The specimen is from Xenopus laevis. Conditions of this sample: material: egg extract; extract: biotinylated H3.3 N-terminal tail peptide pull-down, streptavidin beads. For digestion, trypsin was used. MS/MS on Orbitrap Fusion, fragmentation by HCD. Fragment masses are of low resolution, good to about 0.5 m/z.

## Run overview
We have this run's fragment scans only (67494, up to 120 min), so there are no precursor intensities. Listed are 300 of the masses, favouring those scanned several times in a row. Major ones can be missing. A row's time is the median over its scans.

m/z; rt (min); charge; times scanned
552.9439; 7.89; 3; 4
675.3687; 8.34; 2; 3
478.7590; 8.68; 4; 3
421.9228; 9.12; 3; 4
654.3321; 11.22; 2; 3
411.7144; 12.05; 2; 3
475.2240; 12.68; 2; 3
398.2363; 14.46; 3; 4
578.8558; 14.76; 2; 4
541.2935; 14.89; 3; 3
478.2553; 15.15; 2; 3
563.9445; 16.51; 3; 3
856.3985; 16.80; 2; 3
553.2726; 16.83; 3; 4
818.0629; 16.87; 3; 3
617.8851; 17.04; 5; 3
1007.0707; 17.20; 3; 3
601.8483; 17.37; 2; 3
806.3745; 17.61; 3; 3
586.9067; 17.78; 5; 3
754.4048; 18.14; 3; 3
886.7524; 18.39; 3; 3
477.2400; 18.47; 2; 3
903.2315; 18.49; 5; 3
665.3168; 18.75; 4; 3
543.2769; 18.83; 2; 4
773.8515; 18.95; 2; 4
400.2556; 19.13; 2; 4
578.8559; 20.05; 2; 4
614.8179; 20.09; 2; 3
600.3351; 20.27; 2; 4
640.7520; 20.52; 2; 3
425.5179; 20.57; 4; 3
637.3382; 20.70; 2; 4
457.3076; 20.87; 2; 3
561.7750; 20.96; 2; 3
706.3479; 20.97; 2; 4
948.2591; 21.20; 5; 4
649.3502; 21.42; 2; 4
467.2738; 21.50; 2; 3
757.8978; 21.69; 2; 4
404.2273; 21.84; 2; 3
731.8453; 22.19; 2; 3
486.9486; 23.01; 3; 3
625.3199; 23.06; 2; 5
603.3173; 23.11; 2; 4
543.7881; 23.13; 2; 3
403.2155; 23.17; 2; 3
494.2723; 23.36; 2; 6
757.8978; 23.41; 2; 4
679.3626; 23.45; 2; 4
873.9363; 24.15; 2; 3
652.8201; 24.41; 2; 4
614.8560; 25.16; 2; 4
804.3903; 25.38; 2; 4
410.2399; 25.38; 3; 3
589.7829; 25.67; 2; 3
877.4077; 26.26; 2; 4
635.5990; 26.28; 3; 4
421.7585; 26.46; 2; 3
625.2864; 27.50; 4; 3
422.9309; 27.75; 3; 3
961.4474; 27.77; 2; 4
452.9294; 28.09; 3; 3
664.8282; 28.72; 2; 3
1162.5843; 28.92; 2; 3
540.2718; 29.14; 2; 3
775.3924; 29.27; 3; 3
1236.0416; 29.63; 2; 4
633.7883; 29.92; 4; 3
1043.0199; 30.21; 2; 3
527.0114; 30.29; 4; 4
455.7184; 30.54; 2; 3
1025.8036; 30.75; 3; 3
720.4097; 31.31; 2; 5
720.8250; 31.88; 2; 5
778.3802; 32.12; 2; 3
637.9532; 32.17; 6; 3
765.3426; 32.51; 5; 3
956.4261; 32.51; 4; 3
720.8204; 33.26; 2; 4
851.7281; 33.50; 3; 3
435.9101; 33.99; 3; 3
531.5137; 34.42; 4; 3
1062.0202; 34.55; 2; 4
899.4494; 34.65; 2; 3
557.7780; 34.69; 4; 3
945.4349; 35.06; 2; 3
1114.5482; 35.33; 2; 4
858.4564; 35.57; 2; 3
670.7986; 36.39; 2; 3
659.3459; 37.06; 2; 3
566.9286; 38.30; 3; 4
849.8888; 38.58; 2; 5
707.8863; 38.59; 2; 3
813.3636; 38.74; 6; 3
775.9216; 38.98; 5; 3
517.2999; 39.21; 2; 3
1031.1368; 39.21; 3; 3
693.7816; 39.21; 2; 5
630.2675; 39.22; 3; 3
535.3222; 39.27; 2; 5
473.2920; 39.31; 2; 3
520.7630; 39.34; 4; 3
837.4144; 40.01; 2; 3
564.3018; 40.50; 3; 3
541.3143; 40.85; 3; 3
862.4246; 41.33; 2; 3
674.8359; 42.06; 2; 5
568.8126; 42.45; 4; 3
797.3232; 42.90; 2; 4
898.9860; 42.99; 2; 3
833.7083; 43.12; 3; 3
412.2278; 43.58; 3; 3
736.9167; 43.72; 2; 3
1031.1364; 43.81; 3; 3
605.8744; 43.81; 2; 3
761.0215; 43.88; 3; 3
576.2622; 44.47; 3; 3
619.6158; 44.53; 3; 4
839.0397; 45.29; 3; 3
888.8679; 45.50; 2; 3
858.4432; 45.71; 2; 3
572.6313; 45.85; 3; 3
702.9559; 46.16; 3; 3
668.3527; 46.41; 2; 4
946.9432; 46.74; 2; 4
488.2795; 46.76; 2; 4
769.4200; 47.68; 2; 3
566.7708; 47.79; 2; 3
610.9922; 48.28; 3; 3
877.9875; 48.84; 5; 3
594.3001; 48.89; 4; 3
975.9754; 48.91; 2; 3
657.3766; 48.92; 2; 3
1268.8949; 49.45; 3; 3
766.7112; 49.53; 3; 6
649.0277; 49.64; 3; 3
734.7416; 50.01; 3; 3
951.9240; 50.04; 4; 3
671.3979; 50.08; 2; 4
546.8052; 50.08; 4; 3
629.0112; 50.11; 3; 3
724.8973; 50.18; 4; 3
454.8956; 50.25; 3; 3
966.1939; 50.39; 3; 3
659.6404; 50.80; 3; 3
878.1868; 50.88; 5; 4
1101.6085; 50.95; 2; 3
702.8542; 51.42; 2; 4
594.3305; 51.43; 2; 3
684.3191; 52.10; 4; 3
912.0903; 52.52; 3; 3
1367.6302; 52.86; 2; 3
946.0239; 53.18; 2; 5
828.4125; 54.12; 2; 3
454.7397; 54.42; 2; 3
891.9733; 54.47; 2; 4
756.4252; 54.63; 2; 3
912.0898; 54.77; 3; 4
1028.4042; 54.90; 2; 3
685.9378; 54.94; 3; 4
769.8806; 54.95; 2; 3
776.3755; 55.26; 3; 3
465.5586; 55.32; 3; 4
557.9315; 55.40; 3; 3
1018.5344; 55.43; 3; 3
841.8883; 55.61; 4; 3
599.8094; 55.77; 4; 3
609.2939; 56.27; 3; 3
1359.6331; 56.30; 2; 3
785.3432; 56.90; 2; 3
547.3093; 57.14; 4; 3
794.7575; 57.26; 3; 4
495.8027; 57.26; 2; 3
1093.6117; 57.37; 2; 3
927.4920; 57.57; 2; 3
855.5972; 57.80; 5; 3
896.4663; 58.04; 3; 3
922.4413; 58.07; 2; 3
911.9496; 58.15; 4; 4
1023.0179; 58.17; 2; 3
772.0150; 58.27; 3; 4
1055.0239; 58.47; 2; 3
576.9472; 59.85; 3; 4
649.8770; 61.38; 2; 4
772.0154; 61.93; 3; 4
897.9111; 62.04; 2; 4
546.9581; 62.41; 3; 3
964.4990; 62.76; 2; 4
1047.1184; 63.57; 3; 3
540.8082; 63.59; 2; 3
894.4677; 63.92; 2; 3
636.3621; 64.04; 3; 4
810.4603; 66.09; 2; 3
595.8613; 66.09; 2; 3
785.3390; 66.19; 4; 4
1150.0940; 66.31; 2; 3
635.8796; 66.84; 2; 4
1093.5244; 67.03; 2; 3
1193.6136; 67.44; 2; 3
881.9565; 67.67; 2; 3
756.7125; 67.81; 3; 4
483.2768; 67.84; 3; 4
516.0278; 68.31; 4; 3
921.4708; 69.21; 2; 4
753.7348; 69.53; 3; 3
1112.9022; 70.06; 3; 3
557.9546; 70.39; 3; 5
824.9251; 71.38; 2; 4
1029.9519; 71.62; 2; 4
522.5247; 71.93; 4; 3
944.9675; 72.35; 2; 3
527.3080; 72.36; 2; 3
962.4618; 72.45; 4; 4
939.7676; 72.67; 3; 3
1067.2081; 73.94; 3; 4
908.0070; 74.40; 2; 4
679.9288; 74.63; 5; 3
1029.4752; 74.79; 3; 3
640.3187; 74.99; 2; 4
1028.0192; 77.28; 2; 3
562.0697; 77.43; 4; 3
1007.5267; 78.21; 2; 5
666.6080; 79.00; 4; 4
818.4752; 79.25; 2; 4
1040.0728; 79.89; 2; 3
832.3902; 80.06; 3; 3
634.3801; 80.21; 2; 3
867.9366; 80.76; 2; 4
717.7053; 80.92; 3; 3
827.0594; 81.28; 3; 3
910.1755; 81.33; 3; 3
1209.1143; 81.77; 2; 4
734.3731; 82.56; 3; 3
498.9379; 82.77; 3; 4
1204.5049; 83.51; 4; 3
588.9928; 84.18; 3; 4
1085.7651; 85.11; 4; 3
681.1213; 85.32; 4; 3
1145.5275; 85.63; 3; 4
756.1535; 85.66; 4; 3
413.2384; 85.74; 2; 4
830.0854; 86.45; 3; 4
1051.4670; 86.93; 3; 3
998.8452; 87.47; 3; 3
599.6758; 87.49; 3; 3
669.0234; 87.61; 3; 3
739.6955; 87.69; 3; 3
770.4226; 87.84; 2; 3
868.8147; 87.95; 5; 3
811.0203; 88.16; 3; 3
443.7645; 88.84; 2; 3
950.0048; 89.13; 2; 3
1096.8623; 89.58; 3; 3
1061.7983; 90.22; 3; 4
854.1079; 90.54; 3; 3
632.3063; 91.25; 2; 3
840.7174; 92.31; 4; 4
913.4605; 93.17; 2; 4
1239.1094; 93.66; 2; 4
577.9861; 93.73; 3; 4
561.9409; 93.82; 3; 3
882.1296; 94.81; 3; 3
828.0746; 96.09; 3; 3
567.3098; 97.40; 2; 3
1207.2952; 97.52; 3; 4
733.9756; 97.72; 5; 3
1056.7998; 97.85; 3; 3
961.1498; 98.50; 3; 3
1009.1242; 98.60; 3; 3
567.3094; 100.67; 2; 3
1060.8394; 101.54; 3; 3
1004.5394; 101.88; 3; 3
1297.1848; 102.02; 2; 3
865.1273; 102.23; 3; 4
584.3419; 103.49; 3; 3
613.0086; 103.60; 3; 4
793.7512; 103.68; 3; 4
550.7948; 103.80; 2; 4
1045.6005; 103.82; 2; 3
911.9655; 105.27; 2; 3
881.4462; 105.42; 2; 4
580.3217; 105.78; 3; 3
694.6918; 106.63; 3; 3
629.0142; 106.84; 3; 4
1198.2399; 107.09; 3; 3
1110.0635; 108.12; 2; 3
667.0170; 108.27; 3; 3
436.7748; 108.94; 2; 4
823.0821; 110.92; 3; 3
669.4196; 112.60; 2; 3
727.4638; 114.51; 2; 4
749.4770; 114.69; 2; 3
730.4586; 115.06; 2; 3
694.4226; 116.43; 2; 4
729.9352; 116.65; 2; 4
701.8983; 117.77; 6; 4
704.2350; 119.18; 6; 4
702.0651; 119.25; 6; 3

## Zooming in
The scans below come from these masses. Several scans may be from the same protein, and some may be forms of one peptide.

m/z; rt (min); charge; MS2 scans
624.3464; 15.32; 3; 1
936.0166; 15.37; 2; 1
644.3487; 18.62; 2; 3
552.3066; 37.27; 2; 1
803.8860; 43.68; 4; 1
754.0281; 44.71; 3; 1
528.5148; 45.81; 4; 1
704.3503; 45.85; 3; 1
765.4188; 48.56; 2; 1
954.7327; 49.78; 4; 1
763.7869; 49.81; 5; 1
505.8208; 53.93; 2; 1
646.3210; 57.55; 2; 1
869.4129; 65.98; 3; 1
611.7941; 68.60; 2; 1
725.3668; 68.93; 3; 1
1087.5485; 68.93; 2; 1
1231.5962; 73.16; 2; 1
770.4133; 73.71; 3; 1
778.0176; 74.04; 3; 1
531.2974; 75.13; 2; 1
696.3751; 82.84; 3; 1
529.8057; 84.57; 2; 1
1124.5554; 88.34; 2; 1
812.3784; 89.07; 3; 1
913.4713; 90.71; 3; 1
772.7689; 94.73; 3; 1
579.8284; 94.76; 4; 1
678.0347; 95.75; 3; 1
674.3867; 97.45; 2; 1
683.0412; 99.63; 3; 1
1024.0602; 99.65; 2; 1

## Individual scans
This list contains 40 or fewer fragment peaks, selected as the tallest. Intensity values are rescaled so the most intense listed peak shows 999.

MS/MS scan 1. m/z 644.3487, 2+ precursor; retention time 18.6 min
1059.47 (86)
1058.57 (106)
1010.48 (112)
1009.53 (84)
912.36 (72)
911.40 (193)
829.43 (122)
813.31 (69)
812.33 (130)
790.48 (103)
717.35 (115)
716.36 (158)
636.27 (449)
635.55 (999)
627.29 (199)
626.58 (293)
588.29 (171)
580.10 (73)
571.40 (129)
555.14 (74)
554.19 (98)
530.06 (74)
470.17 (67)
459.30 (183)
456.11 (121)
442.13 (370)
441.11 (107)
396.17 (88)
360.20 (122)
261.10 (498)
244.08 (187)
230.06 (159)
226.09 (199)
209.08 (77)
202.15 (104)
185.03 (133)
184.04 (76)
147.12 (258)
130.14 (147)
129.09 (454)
Likeliest peptide: QTNLDEKQLAK, moderate, 70%; KTPLNTDGTNVK, very low, 15%
The evidence is split between these peptides.
Fragment ions for the leading candidate: 147.12 (y1 +K), 459.30 (y4 +QLA), 716.36 (y6 +EK), 1058.57 (y9 +NLD), 530.06 (y9(2+)), 230.06 (b2 +QT), 829.43 (b7), 129.09 (y1-18), 554.19 (b5-18), 812.33 (b7-17), 202.15 (a2), 571.40 (b10(2+) or y10-18(2+)), 635.55 (parent-18(2+)), 636.27 (parent-17(2+)), 813.31 (b7-17 isotope), 1059.47 (y9 isotope)

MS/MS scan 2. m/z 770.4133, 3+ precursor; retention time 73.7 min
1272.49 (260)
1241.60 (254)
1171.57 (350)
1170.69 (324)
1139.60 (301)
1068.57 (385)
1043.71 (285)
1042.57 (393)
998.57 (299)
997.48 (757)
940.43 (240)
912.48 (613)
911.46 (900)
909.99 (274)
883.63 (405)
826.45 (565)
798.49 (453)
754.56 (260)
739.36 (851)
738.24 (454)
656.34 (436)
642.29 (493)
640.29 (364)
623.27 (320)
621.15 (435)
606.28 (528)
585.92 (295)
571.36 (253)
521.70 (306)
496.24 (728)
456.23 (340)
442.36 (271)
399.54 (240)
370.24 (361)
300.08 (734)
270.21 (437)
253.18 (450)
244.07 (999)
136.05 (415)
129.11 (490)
Likeliest peptide: LRPGFLGGIMQAAGNSPPAMVPK, very high, 99%
Fragment ions: 244.07 (y2 +PK), 642.29 (y6), 739.36 (y7 +P), 370.24 (y7(2+)), 826.45 (y8 +S), 940.43 (y9 +N), 997.48 (y10 +G), 1068.57 (y11 +A), 1139.60 (y12 +A), 270.21 (b2 +LR), 136.05 (b2(2+)), 571.36 (b5 +PGF), 798.49 (b8 +LGG), 399.54 (b8(2+)), 911.46 (b9 +I), 1042.57 (b10 +M), 521.70 (b10(2+)), 1170.69 (b11 +Q), 585.92 (b11(2+)), 1241.60 (b12 +A), 621.15 (b12(2+)), 129.11 (y1-18), 253.18 (b2-17), 456.23 (y4-18 or b9(2+)), 912.48 (b9 isotope), 998.57 (y10 isotope), 1043.71 (b10 isotope)

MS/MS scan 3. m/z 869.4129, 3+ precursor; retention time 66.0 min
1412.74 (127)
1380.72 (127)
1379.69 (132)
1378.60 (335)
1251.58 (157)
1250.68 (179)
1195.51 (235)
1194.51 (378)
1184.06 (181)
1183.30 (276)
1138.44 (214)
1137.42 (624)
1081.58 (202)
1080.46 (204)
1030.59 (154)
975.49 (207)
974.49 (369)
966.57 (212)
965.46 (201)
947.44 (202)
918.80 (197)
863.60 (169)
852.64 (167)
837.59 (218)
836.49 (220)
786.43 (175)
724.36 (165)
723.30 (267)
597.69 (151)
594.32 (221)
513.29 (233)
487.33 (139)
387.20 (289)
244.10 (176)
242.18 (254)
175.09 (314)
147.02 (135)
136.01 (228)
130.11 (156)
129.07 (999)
Likeliest peptide: IKTADQQYMDAFNDELESFKGR, low, 60%; LKTADQQYMDAFNDELESFKGR, very low, 30%
These differ only by I and L, which have the same mass.
Fragment ions for the leading candidate: 175.09 (y1 +R), 594.32 (y5), 723.30 (y6 +E), 836.49 (y7 +L), 965.46 (y8 +E), 1080.46 (y9 +D), 1183.30 (y20(2+)), 242.18 (b2 +IK), 947.44 (y8-18), 966.57 (y16-18(2+)), 1030.59 (y17-18(2+)), 597.69 (b10(2+) or y10(2+)), 1194.51 (y10 or b10), 1412.74 (y12 or b12), 863.60 (parent-18(3+)), 136.01 (Y immonium), 724.36 (y6 isotope)

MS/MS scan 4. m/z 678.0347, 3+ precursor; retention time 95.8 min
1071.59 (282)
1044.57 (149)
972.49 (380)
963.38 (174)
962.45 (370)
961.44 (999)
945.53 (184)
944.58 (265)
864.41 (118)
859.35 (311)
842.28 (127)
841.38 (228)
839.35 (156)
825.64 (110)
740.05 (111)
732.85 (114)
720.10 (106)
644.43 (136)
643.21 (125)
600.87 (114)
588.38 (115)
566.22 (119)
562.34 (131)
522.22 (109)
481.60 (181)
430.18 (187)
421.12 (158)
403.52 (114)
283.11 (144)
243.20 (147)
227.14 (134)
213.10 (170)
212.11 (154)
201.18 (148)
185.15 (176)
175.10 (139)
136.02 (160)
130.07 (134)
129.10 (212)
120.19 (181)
Likeliest peptide: RFPELESLVPNALDYIR, very high, 99%
Fragment ions: 175.10 (y1 +R), 566.22 (y4 +DYI), 864.41 (y7 +NAL), 961.44 (y8 +P), 481.60 (y8(2+)), 201.18 (b3(2+) +RFP), 643.21 (b5 +EL), 859.35 (b7 +ES), 430.18 (b7(2+)), 972.49 (b8 +L), 1071.59 (b9 +V), 841.38 (b7-18), 129.10 (a1), 120.19 (F immonium), 136.02 (Y immonium), 842.28 (b7-18 isotope), 962.45 (y8 isotope)

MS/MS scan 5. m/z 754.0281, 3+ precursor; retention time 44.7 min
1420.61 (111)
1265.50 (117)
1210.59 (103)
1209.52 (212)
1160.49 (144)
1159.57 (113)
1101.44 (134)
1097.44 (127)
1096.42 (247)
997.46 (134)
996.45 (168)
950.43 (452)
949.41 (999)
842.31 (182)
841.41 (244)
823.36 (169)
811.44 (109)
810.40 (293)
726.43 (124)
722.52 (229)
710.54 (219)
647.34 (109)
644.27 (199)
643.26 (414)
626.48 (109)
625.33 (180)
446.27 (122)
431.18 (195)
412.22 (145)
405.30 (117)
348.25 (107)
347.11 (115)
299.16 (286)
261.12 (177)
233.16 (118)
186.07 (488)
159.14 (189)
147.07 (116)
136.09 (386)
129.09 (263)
Likeliest peptide: REEIDPTPYYWYTDQRK, very high, 99%
Fragment ions: 147.07 (y1 +K), 431.18 (y3 +QR), 647.34 (y5 +TD), 810.40 (y6 +Y), 996.45 (y7 +W), 1159.57 (y8 +Y), 710.54 (y10(2+) +PY), 643.26 (b5), 841.41 (b7 +PT), 1101.44 (b9 +PY), 625.33 (b5-18), 823.36 (b7-18), 129.09 (a1 or y1-18), 136.09 (Y immonium), 159.14 (W immonium), 644.27 (b5 isotope), 811.44 (y6 isotope), 997.46 (y7 isotope)

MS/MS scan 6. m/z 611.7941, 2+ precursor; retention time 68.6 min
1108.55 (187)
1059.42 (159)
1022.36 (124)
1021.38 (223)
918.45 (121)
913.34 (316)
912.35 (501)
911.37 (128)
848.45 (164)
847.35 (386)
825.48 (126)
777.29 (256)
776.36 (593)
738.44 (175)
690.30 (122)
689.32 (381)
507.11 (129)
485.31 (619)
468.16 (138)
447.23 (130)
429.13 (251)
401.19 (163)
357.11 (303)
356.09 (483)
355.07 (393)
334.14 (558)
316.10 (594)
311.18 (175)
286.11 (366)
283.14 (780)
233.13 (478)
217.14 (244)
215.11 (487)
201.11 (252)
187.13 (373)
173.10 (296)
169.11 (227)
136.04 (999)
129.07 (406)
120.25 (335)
Likeliest peptide: YFSSMAEFLK, moderate, 75%
Fragment ions: 738.44 (y6), 825.48 (y7 +S), 912.35 (y8 +S), 1059.42 (y9 +F), 311.18 (b2 +YF), 485.31 (b4 +SS), 129.07 (y1-18), 283.14 (a2), 120.25 (F immonium), 913.34 (y8 isotope)

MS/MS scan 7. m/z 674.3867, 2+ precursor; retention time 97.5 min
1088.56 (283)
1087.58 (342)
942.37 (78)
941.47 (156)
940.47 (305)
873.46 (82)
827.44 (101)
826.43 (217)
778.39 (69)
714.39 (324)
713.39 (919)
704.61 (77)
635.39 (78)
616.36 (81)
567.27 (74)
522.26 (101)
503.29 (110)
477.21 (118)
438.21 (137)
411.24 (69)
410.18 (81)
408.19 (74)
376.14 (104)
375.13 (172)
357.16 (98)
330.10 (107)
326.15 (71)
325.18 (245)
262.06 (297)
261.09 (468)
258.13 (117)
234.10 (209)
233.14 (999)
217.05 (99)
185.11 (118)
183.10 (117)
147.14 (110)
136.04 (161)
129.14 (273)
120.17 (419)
Likeliest peptide: FLFNLPLNIEK, very high, 99%
Fragment ions: 147.14 (y1 +K), 503.29 (y4 +NIE), 616.36 (y5 +L), 713.39 (y6 +P), 357.16 (y6(2+)), 826.43 (y7 +L), 940.47 (y8 +N), 1087.58 (y9 +F), 261.09 (b2 +FL), 408.19 (b3 +F), 522.26 (b4 +N), 635.39 (b5 +L), 129.14 (y1-18), 258.13 (y2-18), 233.14 (a2), 714.39 (y6 isotope), 1088.56 (y9 isotope)

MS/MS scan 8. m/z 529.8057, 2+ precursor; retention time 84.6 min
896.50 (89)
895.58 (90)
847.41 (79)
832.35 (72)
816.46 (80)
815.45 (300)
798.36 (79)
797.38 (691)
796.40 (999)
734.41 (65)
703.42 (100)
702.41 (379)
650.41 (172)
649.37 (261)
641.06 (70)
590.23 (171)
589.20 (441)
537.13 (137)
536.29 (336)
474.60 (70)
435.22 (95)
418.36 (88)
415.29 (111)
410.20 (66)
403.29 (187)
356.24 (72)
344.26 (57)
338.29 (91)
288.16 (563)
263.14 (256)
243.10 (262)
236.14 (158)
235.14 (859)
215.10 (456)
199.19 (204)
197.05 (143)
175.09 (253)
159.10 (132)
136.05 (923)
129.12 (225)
Likeliest peptide: YVFLTFLR, very high, 99%
Fragment ions: 175.09 (y1 +R), 288.16 (y2 +L), 435.22 (y3 +F), 536.29 (y4 +T), 649.37 (y5 +L), 796.40 (y6 +F), 895.58 (y7 +V), 263.14 (b2 +YV), 410.20 (b3 +F), 235.14 (a2), 537.13 (y4 isotope)

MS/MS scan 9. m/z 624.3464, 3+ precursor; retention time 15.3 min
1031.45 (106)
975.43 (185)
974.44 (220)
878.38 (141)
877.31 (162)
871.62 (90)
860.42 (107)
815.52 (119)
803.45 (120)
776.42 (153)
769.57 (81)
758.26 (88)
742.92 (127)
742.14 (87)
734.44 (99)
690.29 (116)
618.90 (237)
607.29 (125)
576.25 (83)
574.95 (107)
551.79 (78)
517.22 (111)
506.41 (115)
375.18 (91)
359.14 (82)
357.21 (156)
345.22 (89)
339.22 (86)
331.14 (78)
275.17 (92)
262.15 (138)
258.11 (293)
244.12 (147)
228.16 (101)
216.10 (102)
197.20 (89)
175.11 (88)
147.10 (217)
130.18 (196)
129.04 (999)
Likeliest peptide: KLNELGLKDGAQSEIQK, high, 90%; KLNELGLKDAAQSDIQK, very low, 5%
The evidence is split between these peptides.
Fragment ions for the leading candidate: 147.10 (y1 +K), 275.17 (y2 +Q), 517.22 (y4 +EI), 803.45 (y7 +AQS), 860.42 (y8 +G), 551.79 (y10(2+) +KD), 758.26 (y14(2+)), 815.52 (y15(2+) +N), 506.41 (b9(2+)), 129.04 (y1-18), 258.11 (y2-17), 339.22 (b3-17)

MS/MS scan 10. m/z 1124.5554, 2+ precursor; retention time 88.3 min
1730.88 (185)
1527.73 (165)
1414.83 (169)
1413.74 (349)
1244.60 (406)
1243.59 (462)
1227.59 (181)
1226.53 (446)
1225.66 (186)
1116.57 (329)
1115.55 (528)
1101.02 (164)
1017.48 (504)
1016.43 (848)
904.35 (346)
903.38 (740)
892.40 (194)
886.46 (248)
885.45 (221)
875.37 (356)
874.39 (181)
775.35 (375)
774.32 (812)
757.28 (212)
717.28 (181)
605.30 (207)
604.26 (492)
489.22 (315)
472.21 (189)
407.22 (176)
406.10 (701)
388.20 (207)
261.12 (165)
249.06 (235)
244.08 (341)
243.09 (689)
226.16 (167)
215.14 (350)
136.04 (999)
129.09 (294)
Likeliest peptide: ELYLSDNGIQVIEGLDNNNK, very high, 99%
Fragment ions: 261.12 (y2 +NK), 489.22 (y4 +NN), 604.26 (y5 +D), 717.28 (y6 +L), 774.32 (y7 +G), 903.38 (y8 +E), 1016.43 (y9 +I), 1243.59 (y11 +QV), 1413.74 (y13 +GI), 1527.73 (y14 +N), 243.09 (b2 +EL), 406.10 (b3 +Y), 892.40 (b8), 129.09 (y1-18), 472.21 (y4-17), 757.28 (y7-17), 885.45 (y8-18), 886.46 (y8-17), 1225.66 (y11-18), 1226.53 (y11-17), 388.20 (b3-18), 874.39 (b8-18), 875.37 (b8-17), 215.14 (a2), 136.04 (Y immonium), 407.22 (b3 isotope), 605.30 (y5 isotope), 775.35 (y7 isotope), 904.35 (y8 isotope), 1017.48 (y9 isotope), 1227.59 (y11-17 isotope), 1244.60 (y11 isotope), 1414.83 (y13 isotope)

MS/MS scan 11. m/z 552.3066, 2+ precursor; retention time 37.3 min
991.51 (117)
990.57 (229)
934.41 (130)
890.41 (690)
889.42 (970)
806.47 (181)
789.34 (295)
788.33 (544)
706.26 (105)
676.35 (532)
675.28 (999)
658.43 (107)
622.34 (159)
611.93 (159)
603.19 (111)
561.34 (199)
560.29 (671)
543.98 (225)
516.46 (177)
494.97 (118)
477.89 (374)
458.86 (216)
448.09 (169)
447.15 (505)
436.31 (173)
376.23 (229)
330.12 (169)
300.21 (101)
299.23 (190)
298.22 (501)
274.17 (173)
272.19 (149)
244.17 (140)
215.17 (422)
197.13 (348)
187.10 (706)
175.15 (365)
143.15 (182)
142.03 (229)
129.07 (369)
Likeliest peptide: LTTLDLASNR, very high, 99%
Fragment ions: 175.15 (y1 +R), 376.23 (y3 +SN), 447.15 (y4 +A), 560.29 (y5 +L), 675.28 (y6 +D), 788.33 (y7 +L), 889.42 (y8 +T), 990.57 (y9 +T), 215.17 (b2 +LT), 436.31 (y8-18(2+)), 197.13 (b2-18), 298.22 (b3-18), 187.10 (a2), 448.09 (y4 isotope), 561.34 (y5 isotope), 676.35 (y6 isotope), 789.34 (y7 isotope), 890.41 (y8 isotope), 991.51 (y9 isotope)

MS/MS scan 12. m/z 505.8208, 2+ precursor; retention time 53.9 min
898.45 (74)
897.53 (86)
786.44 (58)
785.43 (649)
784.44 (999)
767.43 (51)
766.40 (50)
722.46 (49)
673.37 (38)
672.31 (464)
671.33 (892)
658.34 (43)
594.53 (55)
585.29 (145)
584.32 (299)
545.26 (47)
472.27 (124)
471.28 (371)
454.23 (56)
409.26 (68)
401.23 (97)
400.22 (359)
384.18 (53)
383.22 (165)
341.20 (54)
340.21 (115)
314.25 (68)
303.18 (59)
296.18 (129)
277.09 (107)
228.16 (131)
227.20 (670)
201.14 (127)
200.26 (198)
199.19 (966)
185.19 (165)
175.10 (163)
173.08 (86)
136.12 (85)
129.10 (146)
Likeliest peptide: LLLSLAPQR, very high, 99%
Fragment ions: 175.10 (y1 +R), 303.18 (y2 +Q), 400.22 (y3 +P), 471.28 (y4 +A), 584.32 (y5 +L), 671.33 (y6 +S), 784.44 (y7 +L), 897.53 (y8 +L), 227.20 (b2 +LL), 340.21 (b3 +L), 383.22 (y3-17), 454.23 (y4-17), 766.40 (y7-18), 767.43 (y7-17), 409.26 (b4-18), 199.19 (a2), 384.18 (y3-17 isotope), 401.23 (y3 isotope), 472.27 (y4 isotope), 585.29 (y5 isotope), 672.31 (y6 isotope), 785.43 (y7 isotope)

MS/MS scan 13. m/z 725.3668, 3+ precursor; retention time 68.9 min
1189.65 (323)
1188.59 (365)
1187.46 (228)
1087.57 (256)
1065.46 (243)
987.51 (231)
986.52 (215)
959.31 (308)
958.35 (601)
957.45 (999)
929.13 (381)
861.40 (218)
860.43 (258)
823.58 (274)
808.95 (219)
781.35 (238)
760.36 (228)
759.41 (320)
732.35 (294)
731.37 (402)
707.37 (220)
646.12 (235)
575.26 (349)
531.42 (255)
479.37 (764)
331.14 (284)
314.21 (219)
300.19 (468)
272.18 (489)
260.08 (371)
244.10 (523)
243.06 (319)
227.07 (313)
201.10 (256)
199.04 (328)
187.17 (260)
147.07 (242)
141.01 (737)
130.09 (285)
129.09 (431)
Likeliest peptide: IWSEDKDITEPESILEAAK, high, 90%
Fragment ions: 147.07 (y1 +K), 531.42 (y5), 731.37 (y7 +SI), 860.43 (y8 +E), 957.45 (y9 +P), 479.37 (y9(2+)), 1187.46 (y11 +TE), 300.19 (b2 +IW), 759.41 (b6), 987.51 (b8 +DI), 129.09 (y1-18), 201.10 (y2-17), 272.18 (a2), 958.35 (y9 isotope)

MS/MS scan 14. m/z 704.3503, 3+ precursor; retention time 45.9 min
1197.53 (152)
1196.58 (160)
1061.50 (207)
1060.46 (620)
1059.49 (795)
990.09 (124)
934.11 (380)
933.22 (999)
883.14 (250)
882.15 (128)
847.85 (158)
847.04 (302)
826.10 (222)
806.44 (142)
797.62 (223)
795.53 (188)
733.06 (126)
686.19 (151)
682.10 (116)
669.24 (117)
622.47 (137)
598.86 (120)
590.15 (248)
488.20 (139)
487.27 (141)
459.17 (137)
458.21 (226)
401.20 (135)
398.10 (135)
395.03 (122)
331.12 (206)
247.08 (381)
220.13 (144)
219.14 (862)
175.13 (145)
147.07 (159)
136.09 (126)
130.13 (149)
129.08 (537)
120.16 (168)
Likeliest peptide: FVTAVEMHHPEFVEPVSR, very high, 99%
Fragment ions: 175.13 (y1 +R), 458.21 (y4 +PVS), 686.19 (y6 +VE), 1059.49 (y9 +PEF), 1196.58 (y10 +H), 598.86 (y10(2+)), 733.06 (y12(2+) +MH), 797.62 (y13(2+) +E), 847.04 (y14(2+) +V), 933.22 (y16(2+) +TA), 622.47 (y16(3+)), 247.08 (b2 +FV), 669.24 (y6-17), 401.20 (b4-18), 219.14 (a2), 1060.46 (y9 isotope), 1197.53 (y10 isotope)

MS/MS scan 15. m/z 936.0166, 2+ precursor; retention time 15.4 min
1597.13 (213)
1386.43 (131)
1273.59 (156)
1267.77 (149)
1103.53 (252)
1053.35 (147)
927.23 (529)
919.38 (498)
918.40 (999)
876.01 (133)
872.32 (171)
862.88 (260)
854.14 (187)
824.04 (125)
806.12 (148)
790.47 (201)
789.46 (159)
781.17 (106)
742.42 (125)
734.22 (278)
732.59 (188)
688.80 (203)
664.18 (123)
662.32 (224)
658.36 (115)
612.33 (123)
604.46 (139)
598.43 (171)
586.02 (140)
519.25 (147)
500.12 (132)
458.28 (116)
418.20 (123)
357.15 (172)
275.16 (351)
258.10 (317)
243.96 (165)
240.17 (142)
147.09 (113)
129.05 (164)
Likeliest peptide: KLNELGLKDGAQSEIQK, high, 95%
Fragment ions: 147.09 (y1 +K), 275.16 (y2 +Q), 604.46 (y5 +SEI), 732.59 (y6 +Q), 1103.53 (y10), 1273.59 (y12 +GL), 872.32 (y16(2+)), 598.43 (b5), 1267.77 (b12), 742.42 (b14(2+) +SE), 1597.13 (b15 +I), 129.05 (y1-18), 258.10 (y2-17), 927.23 (parent-18(2+))

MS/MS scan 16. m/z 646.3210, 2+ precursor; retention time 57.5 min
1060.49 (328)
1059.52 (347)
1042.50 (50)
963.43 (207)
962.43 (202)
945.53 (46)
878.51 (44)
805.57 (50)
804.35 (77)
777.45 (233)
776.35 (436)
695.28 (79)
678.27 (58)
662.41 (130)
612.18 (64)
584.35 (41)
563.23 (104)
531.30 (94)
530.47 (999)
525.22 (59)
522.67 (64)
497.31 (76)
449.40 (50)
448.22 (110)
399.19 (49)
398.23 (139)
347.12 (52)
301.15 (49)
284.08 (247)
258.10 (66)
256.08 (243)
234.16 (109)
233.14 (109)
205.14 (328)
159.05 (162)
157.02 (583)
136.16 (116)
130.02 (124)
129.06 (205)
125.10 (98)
Likeliest peptide: TMPWNVDTLSK, very high, 99%
Fragment ions: 234.16 (y2 +SK), 347.12 (y3 +L), 448.22 (y4 +T), 563.23 (y5 +D), 662.41 (y6 +V), 776.35 (y7 +N), 962.43 (y8 +W), 1059.52 (y9 +P), 530.47 (y9(2+)), 233.14 (b2 +TM), 129.06 (y1-18), 1042.50 (y9-17), 612.18 (b5-18), 205.14 (a2), 159.05 (W immonium), 777.45 (y7 isotope)

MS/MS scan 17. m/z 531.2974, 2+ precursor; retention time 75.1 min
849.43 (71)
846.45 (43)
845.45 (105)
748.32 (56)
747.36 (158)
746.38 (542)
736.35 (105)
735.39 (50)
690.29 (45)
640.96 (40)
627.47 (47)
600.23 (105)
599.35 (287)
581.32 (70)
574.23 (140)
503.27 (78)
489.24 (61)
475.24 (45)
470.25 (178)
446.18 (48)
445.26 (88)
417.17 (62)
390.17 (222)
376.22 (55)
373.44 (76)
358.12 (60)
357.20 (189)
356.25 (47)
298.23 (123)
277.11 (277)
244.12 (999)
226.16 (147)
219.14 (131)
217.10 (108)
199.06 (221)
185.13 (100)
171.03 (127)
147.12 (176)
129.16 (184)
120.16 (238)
Likeliest peptide: ESVFELLPK, very high, 99%
Fragment ions: 147.12 (y1 +K), 244.12 (y2 +P), 357.20 (y3 +L), 470.25 (y4 +L), 599.35 (y5 +E), 746.38 (y6 +F), 845.45 (y7 +V), 217.10 (b2 +ES), 129.16 (y1-18), 226.16 (y2-18), 581.32 (y5-18), 199.06 (b2-18), 298.23 (b3-18), 445.26 (b4-18), 574.23 (b5-18), 120.16 (F immonium), 358.12 (y3 isotope), 600.23 (y5 isotope), 747.36 (y6 isotope), 846.45 (y7 isotope)

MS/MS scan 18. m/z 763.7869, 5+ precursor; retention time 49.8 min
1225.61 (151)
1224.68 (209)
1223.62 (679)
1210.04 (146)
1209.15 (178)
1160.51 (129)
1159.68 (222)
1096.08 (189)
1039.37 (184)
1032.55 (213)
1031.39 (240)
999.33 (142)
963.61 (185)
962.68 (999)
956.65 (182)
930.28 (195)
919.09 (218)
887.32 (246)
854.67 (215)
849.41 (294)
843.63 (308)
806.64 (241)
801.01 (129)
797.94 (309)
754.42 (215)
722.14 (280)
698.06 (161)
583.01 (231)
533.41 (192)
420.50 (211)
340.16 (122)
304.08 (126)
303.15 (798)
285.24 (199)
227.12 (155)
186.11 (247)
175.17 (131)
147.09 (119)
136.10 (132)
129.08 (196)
Likeliest peptide: ANVSETVTEPELQVQESHEIAETEVPEVRPSKPR, high, 90%
Fragment ions: 175.17 (y1 +R), 420.50 (y7(2+)), 533.41 (y9(2+) +PE), 583.01 (y10(2+) +V), 698.06 (y12(2+) +TE), 797.94 (y14(2+) +AE), 854.67 (y15(2+) +I), 919.09 (y16(2+) +E), 1031.39 (y18(2+) +SH), 1159.68 (y20(2+) +QE), 1209.15 (y21(2+) +V), 806.64 (y21(3+)), 849.41 (y22(3+) +Q), 186.11 (b2 +AN), 285.24 (b3 +V)

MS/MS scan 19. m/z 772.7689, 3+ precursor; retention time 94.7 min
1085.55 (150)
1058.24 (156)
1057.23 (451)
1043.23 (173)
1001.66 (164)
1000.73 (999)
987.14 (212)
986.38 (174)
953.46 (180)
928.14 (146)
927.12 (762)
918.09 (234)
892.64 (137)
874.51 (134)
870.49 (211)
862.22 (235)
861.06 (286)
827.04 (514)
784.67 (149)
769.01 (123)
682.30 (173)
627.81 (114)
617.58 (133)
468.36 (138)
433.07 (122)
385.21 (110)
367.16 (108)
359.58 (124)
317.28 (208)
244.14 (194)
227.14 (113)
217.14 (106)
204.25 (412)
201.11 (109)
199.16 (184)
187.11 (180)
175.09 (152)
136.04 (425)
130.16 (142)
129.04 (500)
Likeliest peptide: LRVIENLDSLRDLDSLFLGK, very high, 99%
Fragment ions: 204.25 (y2 +GK), 317.28 (y3 +L), 892.64 (y8), 682.30 (y12(2+)), 136.04 (b2(2+) +LR), 953.46 (b8), 827.04 (b14(2+)), 870.49 (b15(2+) +S), 927.12 (b16(2+) +L), 1000.73 (b17(2+) +F), 1057.23 (b18(2+) +L), 1085.55 (b19(2+) +G), 129.04 (y1-18), 187.11 (y2-17), 874.51 (y8-18), 918.09 (y16(2+) or b16-18(2+))

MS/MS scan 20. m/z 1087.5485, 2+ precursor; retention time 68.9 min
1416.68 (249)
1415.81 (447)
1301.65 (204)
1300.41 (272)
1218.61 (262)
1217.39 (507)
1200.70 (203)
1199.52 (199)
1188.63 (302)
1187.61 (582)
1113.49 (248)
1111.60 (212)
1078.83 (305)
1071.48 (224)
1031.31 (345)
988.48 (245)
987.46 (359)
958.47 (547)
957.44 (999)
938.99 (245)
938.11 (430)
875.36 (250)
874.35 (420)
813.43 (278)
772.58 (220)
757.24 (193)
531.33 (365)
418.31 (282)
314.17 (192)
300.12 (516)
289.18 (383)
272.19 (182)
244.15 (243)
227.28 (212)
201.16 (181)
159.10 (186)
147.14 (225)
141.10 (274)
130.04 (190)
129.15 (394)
Same neutral mass as scan 13, in a different charge state and at about the same time. Shared peaks include that scan's b2, b8, y1, y5, y9 and y11.
Likeliest peptide: IWSEDKDITEPESILEAAK, very high, 99%
Fragment ions: 147.14 (y1 +K), 289.18 (y3 +AA), 418.31 (y4 +E), 531.33 (y5 +L), 957.44 (y9), 1187.61 (y11 +TE), 1415.81 (y13 +DI), 772.58 (y14(2+) +K), 938.11 (y17(2+) +SED), 1031.31 (y18(2+) +W), 300.12 (b2 +IW), 874.35 (b7), 987.46 (b8 +I), 129.15 (y1-18), 201.16 (y2-17), 1071.48 (b9-17), 1199.52 (b10-18), 272.19 (a2), 1078.83 (parent-18(2+)), 159.10 (W immonium), 875.36 (b7 isotope), 958.47 (y9 isotope), 988.48 (b8 isotope), 1188.63 (y11 isotope), 1416.68 (y13 isotope)

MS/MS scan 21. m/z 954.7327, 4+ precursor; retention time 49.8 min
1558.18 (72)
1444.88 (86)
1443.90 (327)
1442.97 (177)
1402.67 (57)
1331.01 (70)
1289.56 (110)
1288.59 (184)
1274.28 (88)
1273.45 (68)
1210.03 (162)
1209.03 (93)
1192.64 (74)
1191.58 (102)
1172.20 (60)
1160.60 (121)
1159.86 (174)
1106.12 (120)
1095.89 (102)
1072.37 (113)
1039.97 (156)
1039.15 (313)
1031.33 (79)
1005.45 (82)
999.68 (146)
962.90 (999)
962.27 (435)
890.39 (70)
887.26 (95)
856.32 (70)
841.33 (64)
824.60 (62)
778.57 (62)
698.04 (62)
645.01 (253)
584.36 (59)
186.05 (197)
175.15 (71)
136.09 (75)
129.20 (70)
Likeliest peptide: ANVSETVTEPELQVQESHEIAETEVPEVRPSKPR with an M+1 precursor, high, 85%
Fragment ions: 175.15 (y1 +R), 698.04 (y12(2+)), 1031.33 (y18(2+)), 1095.89 (y19(2+) +E), 1159.86 (y20(2+) +Q), 1209.03 (y21(2+) +V), 1273.45 (y22(2+) +Q), 887.26 (y23(3+) +L), 1442.97 (y25(2+) +PE), 962.27 (y25(3+)), 1005.45 (y26(3+) +E), 1558.18 (y27(2+) +T), 1039.15 (y27(3+)), 186.05 (b2 +AN)

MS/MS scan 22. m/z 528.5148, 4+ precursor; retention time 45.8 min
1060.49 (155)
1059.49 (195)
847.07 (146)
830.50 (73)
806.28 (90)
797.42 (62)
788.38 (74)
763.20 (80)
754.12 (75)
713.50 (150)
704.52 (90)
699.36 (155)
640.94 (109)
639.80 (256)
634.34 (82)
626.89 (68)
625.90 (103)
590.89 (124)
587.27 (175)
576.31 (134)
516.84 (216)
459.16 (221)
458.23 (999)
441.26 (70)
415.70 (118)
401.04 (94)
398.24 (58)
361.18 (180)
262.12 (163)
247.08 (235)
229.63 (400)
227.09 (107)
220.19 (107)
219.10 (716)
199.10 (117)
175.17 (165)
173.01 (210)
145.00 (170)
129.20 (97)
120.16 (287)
Same neutral mass as scan 14, in a different charge state and at about the same time. Recurring here: scan 14's b2, y1, y4, y9, y13(2+) and y14(2+).
Likeliest peptide: FVTAVEMHHPEFVEPVSR, very high, 99%
Fragment ions: 175.17 (y1 +R), 262.12 (y2 +S), 361.18 (y3 +V), 458.23 (y4 +P), 229.63 (y4(2+)), 587.27 (y5 +E), 1059.49 (y9), 797.42 (y13(2+)), 847.07 (y14(2+) +V), 247.08 (b2 +FV), 639.80 (b11(2+)), 713.50 (b12(2+) +F), 763.20 (b13(2+) +V), 441.26 (y4-17), 788.38 (y13-18(2+)), 704.52 (b12-18(2+)), 219.10 (a2), 459.16 (y4 isotope), 1060.49 (y9 isotope)

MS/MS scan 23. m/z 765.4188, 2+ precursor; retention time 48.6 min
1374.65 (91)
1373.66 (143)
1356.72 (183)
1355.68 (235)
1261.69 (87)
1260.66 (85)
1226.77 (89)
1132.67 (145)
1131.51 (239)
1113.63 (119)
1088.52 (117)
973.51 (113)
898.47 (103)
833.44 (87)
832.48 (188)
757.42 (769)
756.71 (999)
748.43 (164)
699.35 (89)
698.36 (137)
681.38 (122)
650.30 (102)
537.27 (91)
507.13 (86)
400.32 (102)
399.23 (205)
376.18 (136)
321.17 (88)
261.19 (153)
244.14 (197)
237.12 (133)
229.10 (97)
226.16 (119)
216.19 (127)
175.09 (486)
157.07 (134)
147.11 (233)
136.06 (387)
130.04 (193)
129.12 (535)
Likeliest peptide: RIEGLESLSQLER, very high, 99%
Fragment ions: 175.09 (y1 +R), 832.48 (y7), 1131.51 (y10 +GLE), 1260.66 (y11 +E), 1373.66 (y12 +I), 399.23 (b3 +RIE), 698.36 (b6 +GLE), 898.47 (b8 +SL), 1113.63 (b10 +SQ), 1226.77 (b11 +L), 1355.68 (b12 +E), 157.07 (y1-18), 681.38 (b6-17), 129.12 (a1), 756.71 (parent-18(2+)), 833.44 (y7 isotope), 1132.67 (y10 isotope), 1374.65 (y12 isotope)

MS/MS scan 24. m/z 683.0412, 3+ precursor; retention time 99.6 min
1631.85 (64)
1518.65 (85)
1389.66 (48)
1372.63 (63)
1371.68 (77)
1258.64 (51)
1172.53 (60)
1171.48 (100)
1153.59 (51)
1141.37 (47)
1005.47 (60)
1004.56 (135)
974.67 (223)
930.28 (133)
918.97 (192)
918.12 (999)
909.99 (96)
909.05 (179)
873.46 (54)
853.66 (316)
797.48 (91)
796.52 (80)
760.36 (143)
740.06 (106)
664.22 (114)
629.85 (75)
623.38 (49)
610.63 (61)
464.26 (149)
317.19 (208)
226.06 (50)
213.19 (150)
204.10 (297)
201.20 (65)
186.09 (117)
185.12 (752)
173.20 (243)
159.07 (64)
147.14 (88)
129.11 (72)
Likeliest peptide: VIENLDSLRDLDSLFLGK, very high, 99%
Fragment ions: 147.14 (y1 +K), 204.10 (y2 +G), 317.19 (y3 +L), 159.07 (y3(2+)), 464.26 (y4 +F), 664.22 (y6 +SL), 740.06 (y13(2+)), 796.52 (y14(2+) +L), 853.66 (y15(2+) +N), 918.12 (y16(2+) +E), 974.67 (y17(2+) +I), 213.19 (b2 +VI), 129.11 (y1-18), 1258.64 (y11-18), 629.85 (y11-18(2+)), 909.05 (y16-18(2+)), 185.12 (a2)

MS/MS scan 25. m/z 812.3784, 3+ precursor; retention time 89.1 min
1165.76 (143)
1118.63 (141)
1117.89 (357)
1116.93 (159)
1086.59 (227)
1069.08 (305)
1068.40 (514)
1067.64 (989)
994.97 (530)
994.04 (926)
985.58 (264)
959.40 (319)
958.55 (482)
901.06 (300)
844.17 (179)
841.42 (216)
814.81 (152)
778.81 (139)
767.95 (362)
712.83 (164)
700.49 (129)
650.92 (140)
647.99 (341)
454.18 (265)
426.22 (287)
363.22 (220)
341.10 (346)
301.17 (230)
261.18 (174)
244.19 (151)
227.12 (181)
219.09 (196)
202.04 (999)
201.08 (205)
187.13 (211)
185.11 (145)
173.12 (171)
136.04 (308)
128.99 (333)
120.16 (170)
Likeliest peptide: SNVFADDEFDIFSRDVVDTSR with an M+1 precursor, high, 90%
Fragment ions: 363.22 (y3 +TSR), 647.99 (y11(2+)), 778.81 (y13(2+) +FD), 901.06 (y15(2+) +DE), 958.55 (y16(2+) +D), 994.04 (y17(2+) +A), 1067.64 (y18(2+) +F), 1116.93 (y19(2+) +V), 202.04 (b2 +SN), 301.17 (b3 +V), 244.19 (y2-18), 185.11 (b2-17), 120.16 (F immonium)

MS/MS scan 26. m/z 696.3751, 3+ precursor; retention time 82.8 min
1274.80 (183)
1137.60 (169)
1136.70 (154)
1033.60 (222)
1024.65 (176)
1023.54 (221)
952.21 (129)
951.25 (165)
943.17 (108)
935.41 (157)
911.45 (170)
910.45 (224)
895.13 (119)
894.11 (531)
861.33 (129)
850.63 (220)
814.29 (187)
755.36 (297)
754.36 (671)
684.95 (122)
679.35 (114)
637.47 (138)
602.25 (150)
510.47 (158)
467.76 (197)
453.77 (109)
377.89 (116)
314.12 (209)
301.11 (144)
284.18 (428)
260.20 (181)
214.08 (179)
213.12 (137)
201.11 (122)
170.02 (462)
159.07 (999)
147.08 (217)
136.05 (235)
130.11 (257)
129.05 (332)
Likeliest peptide: WNSGQQLHLLGVPFSYLK, very high, 99%
Fragment ions: 147.08 (y1 +K), 260.20 (y2 +L), 754.36 (y6), 377.89 (y6(2+)), 910.45 (y8 +GV), 1023.54 (y9 +L), 1136.70 (y10 +L), 637.47 (y11(2+) +H), 850.63 (y15(2+)), 894.11 (y16(2+) +S), 301.11 (b2 +WN), 814.29 (b7), 129.05 (y1-18), 684.95 (y12-18(2+)), 951.25 (y17(2+) or b8), 136.05 (Y immonium), 159.07 (W immonium), 755.36 (y6 isotope), 1024.65 (y9 isotope)

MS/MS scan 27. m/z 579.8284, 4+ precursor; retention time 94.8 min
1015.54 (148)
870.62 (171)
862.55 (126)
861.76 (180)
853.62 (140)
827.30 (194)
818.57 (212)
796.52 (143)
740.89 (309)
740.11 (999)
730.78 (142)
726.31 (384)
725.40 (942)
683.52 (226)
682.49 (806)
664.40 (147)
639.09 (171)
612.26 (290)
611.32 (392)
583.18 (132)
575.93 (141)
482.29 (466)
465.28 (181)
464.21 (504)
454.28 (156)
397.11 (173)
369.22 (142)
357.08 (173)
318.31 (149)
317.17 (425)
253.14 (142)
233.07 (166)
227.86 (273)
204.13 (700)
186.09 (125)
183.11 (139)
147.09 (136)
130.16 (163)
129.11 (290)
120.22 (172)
Same neutral mass as scan 19, at another charge and at about the same time. The peaks in common include that scan's b14(2+), b15(2+), y2, y3 and y12(2+).
Likeliest peptide: LRVIENLDSLRDLDSLFLGK, very high, 99%
Fragment ions: 147.09 (y1 +K), 204.13 (y2 +G), 317.17 (y3 +L), 464.21 (y4 +F), 664.40 (y6 +SL), 639.09 (y11(2+)), 682.49 (y12(2+) +S), 740.11 (y13(2+) +D), 796.52 (y14(2+) +L), 853.62 (y15(2+) +N), 369.22 (b3 +LRV), 482.29 (b4 +I), 611.32 (b5 +E), 725.40 (b6 +N), 827.30 (b14(2+)), 870.62 (b15(2+) +S), 129.11 (y1-18), 186.09 (y2-18), 253.14 (b2-17), 454.28 (a4), 1015.54 (y18-17(2+) or y18-18(2+)), 726.31 (b6 isotope)

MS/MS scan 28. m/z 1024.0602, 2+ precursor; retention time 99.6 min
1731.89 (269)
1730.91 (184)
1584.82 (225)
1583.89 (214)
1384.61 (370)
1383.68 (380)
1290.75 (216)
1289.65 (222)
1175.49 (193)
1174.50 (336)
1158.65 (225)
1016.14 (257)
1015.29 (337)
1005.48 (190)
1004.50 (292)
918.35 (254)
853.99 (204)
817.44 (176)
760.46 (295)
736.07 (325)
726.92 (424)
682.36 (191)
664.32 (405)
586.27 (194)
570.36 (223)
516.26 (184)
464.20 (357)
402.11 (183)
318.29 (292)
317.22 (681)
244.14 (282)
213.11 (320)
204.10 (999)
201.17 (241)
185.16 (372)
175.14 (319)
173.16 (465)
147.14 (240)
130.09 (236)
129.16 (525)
Same neutral mass as scan 24, in a different charge state and at about the same time. Recurring here: scan 24's b2, y1, y2, y3, y4, y6 and y16(2+).
Likeliest peptide: VIENLDSLRDLDSLFLGK, high, 90%
Fragment ions: 147.14 (y1 +K), 204.10 (y2 +G), 317.22 (y3 +L), 464.20 (y4 +F), 664.32 (y6 +SL), 682.36 (y12(2+)), 918.35 (y16(2+)), 213.11 (b2 +VI), 1383.68 (b12), 736.07 (b13(2+) +S), 1583.89 (b14 +L), 1730.91 (b15 +F), 129.16 (y1-18), 185.16 (a2), 1015.29 (parent-18(2+)), 1384.61 (b12 isotope), 1584.82 (b14 isotope)

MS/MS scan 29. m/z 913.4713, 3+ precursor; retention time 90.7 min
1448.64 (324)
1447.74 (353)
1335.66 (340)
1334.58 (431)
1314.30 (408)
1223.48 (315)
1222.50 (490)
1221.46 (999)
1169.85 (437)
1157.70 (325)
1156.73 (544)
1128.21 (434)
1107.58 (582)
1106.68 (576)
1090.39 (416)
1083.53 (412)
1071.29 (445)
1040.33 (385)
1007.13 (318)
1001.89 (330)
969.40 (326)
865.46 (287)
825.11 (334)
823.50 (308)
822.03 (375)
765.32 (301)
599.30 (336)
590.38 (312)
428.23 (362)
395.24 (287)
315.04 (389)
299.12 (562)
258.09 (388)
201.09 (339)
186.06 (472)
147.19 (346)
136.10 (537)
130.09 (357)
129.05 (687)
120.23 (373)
Likeliest peptide: IGQEVATNDLHLLLGSENDSLGMLAK, high, 90%
Fragment ions: 147.19 (y1 +K), 1221.46 (y12), 1334.58 (y13 +L), 1447.74 (y14 +L), 1071.29 (y20(2+)), 1106.68 (y21(2+) +A), 299.12 (b3 +IGQ), 428.23 (b4 +E), 129.05 (y1-18), 1222.50 (y12 isotope), 1335.66 (y13 isotope), 1448.64 (y14 isotope)

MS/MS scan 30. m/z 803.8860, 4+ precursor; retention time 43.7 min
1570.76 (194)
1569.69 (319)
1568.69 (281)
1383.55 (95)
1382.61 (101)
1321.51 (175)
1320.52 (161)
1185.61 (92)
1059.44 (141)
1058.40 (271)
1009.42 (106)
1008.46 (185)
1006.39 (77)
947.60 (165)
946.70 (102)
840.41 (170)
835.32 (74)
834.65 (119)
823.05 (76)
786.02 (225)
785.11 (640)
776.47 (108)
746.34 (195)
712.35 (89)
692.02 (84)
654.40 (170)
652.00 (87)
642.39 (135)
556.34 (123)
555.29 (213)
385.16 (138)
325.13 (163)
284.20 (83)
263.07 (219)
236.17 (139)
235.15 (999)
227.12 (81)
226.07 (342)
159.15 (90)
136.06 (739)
Likeliest peptide: unassigned

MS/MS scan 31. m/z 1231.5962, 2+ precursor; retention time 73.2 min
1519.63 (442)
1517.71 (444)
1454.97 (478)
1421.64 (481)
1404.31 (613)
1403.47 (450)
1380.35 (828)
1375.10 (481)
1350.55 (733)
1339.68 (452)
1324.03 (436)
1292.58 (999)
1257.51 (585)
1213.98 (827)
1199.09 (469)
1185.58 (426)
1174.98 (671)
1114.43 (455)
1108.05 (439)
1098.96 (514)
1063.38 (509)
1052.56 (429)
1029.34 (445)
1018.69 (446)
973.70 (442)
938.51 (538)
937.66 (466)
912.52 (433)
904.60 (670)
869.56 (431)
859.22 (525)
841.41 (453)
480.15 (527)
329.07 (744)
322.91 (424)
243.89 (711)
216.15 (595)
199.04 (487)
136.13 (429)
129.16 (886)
Likeliest peptide: SQLYYWSLEGATGGGATSGGATLSK, high, 90%
Fragment ions: 1063.38 (y13), 1292.58 (y16 +GAT), 1421.64 (y17 +E), 904.60 (y20(2+) +WSL), 216.15 (b2 +SQ), 329.07 (b3 +L), 841.41 (b6 +YYW), 199.04 (b2-17), 136.13 (Y immonium)

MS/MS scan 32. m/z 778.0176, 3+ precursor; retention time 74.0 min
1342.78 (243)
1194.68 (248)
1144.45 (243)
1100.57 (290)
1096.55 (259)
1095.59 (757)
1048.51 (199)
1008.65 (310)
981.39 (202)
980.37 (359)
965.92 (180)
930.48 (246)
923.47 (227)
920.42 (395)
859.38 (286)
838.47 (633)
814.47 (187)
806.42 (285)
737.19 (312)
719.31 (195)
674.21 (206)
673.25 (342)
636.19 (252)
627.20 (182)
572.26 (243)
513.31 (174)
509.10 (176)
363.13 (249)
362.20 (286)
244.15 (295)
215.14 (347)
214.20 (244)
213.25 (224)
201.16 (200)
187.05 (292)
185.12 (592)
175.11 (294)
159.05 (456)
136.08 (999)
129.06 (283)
Likeliest peptide: unassigned

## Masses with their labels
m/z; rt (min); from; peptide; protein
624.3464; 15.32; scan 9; KLNELGLKDGAQSEIQK; cdc37.S
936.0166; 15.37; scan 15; KLNELGLKDGAQSEIQK; cdc37.S
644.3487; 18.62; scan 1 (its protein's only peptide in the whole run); QTNLDEKQLAK (uncertain); SH3 and multiple ankyrin repeat domains protein 1 isoform X1 (A0A8J1LD89), if the peptide is right (rests on one peptide)
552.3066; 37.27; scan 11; LTTLDLASNR; ppp1r7.L
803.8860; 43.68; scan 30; unlabelled; -
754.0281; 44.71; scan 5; REEIDPTPYYWYTDQRK; nars1.L
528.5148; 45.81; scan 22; FVTAVEMHHPEFVEPVSR; gstk1.L
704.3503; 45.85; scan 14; FVTAVEMHHPEFVEPVSR; gstk1.L
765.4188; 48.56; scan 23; RIEGLESLSQLER; ppp1r7.L
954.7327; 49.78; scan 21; ANVSETVTEPELQVQESHEIAETEVPEVRPSKPR with an M+1 precursor; Protein ELYS (A0A974CRE8)
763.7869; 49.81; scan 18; ANVSETVTEPELQVQESHEIAETEVPEVRPSKPR; Protein ELYS (A0A974CRE8)
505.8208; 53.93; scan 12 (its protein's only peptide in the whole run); LLLSLAPQR; LOC494706 protein (Q4V7J3) (rests on one peptide)
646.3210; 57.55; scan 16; TMPWNVDTLSK; cdc37.S
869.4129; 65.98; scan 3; IKTADQQYMDAFNDELESFKGR (I or L uncertain); cdc37.S
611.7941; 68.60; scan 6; YFSSMAEFLK (uncertain); prpf31, if the peptide is right
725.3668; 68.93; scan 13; IWSEDKDITEPESILEAAK; gstk1.L
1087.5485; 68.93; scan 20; IWSEDKDITEPESILEAAK; gstk1.L
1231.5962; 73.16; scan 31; SQLYYWSLEGATGGGATSGGATLSK; eml2.L
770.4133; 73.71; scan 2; LRPGFLGGIMQAAGNSPPAMVPK; gstk1.L
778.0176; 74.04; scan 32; unlabelled; -
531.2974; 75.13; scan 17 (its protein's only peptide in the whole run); ESVFELLPK; anp32b (rests on one peptide)
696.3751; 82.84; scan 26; WNSGQQLHLLGVPFSYLK; chtf18
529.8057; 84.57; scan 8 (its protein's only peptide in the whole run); YVFLTFLR; ascc2.S (rests on one peptide)
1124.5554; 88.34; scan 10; ELYLSDNGIQVIEGLDNNNK; ppp1r7.L
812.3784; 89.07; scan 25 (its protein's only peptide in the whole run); SNVFADDEFDIFSRDVVDTSR with an M+1 precursor; ascc2.S (rests on one peptide)
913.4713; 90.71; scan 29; IGQEVATNDLHLLLGSENDSLGMLAK; chtf18
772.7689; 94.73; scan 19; LRVIENLDSLRDLDSLFLGK; ppp1r7.L
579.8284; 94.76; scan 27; LRVIENLDSLRDLDSLFLGK; ppp1r7.L
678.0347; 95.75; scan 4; RFPELESLVPNALDYIR; prpf31
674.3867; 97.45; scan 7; FLFNLPLNIEK; exoc2.L
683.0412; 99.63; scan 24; VIENLDSLRDLDSLFLGK; ppp1r7.L
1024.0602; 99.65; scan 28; VIENLDSLRDLDSLFLGK; ppp1r7.L

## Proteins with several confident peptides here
- Scans 2, 13, 14, 20 and 22: 3 peptides of Glutathione S-transferase kappa (gstk1.L, A0A1L8FIX2). These scans cover residues 38-60, 101-118 and 124-142 of its 223 residues.
- Scans 3, 9, 15 and 16: 3 peptides of Hsp90 co-chaperone Cdc37 (cdc37.S, Q8AVN8). These scans cover residues 67-83, 111-121 and 240-261 of its 371 residues.
- Scans 8 and 25: 2 peptides of Activating signal cointegrator 1 complex subunit 2 S homeolog isoform X1 (ascc2.S, A0A8J0TQC1). These scans cover residues 123-130 and 528-548 of its 732 residues.
- Scans 10, 11, 19, 23, 24, 27 and 28: 5 peptides of Protein phosphatase 1 regulatory subunit 7 (ppp1r7.L, A0A974CW24). These scans cover residues 177-189, 219-238 and 277-306 of its 381 residues.
- Scans 26 and 29: 2 peptides of Chromosome transmission fidelity protein 18 homolog (chtf18, Q6NU40). These scans cover residues 226-243 and 623-648 of its 1000 residues.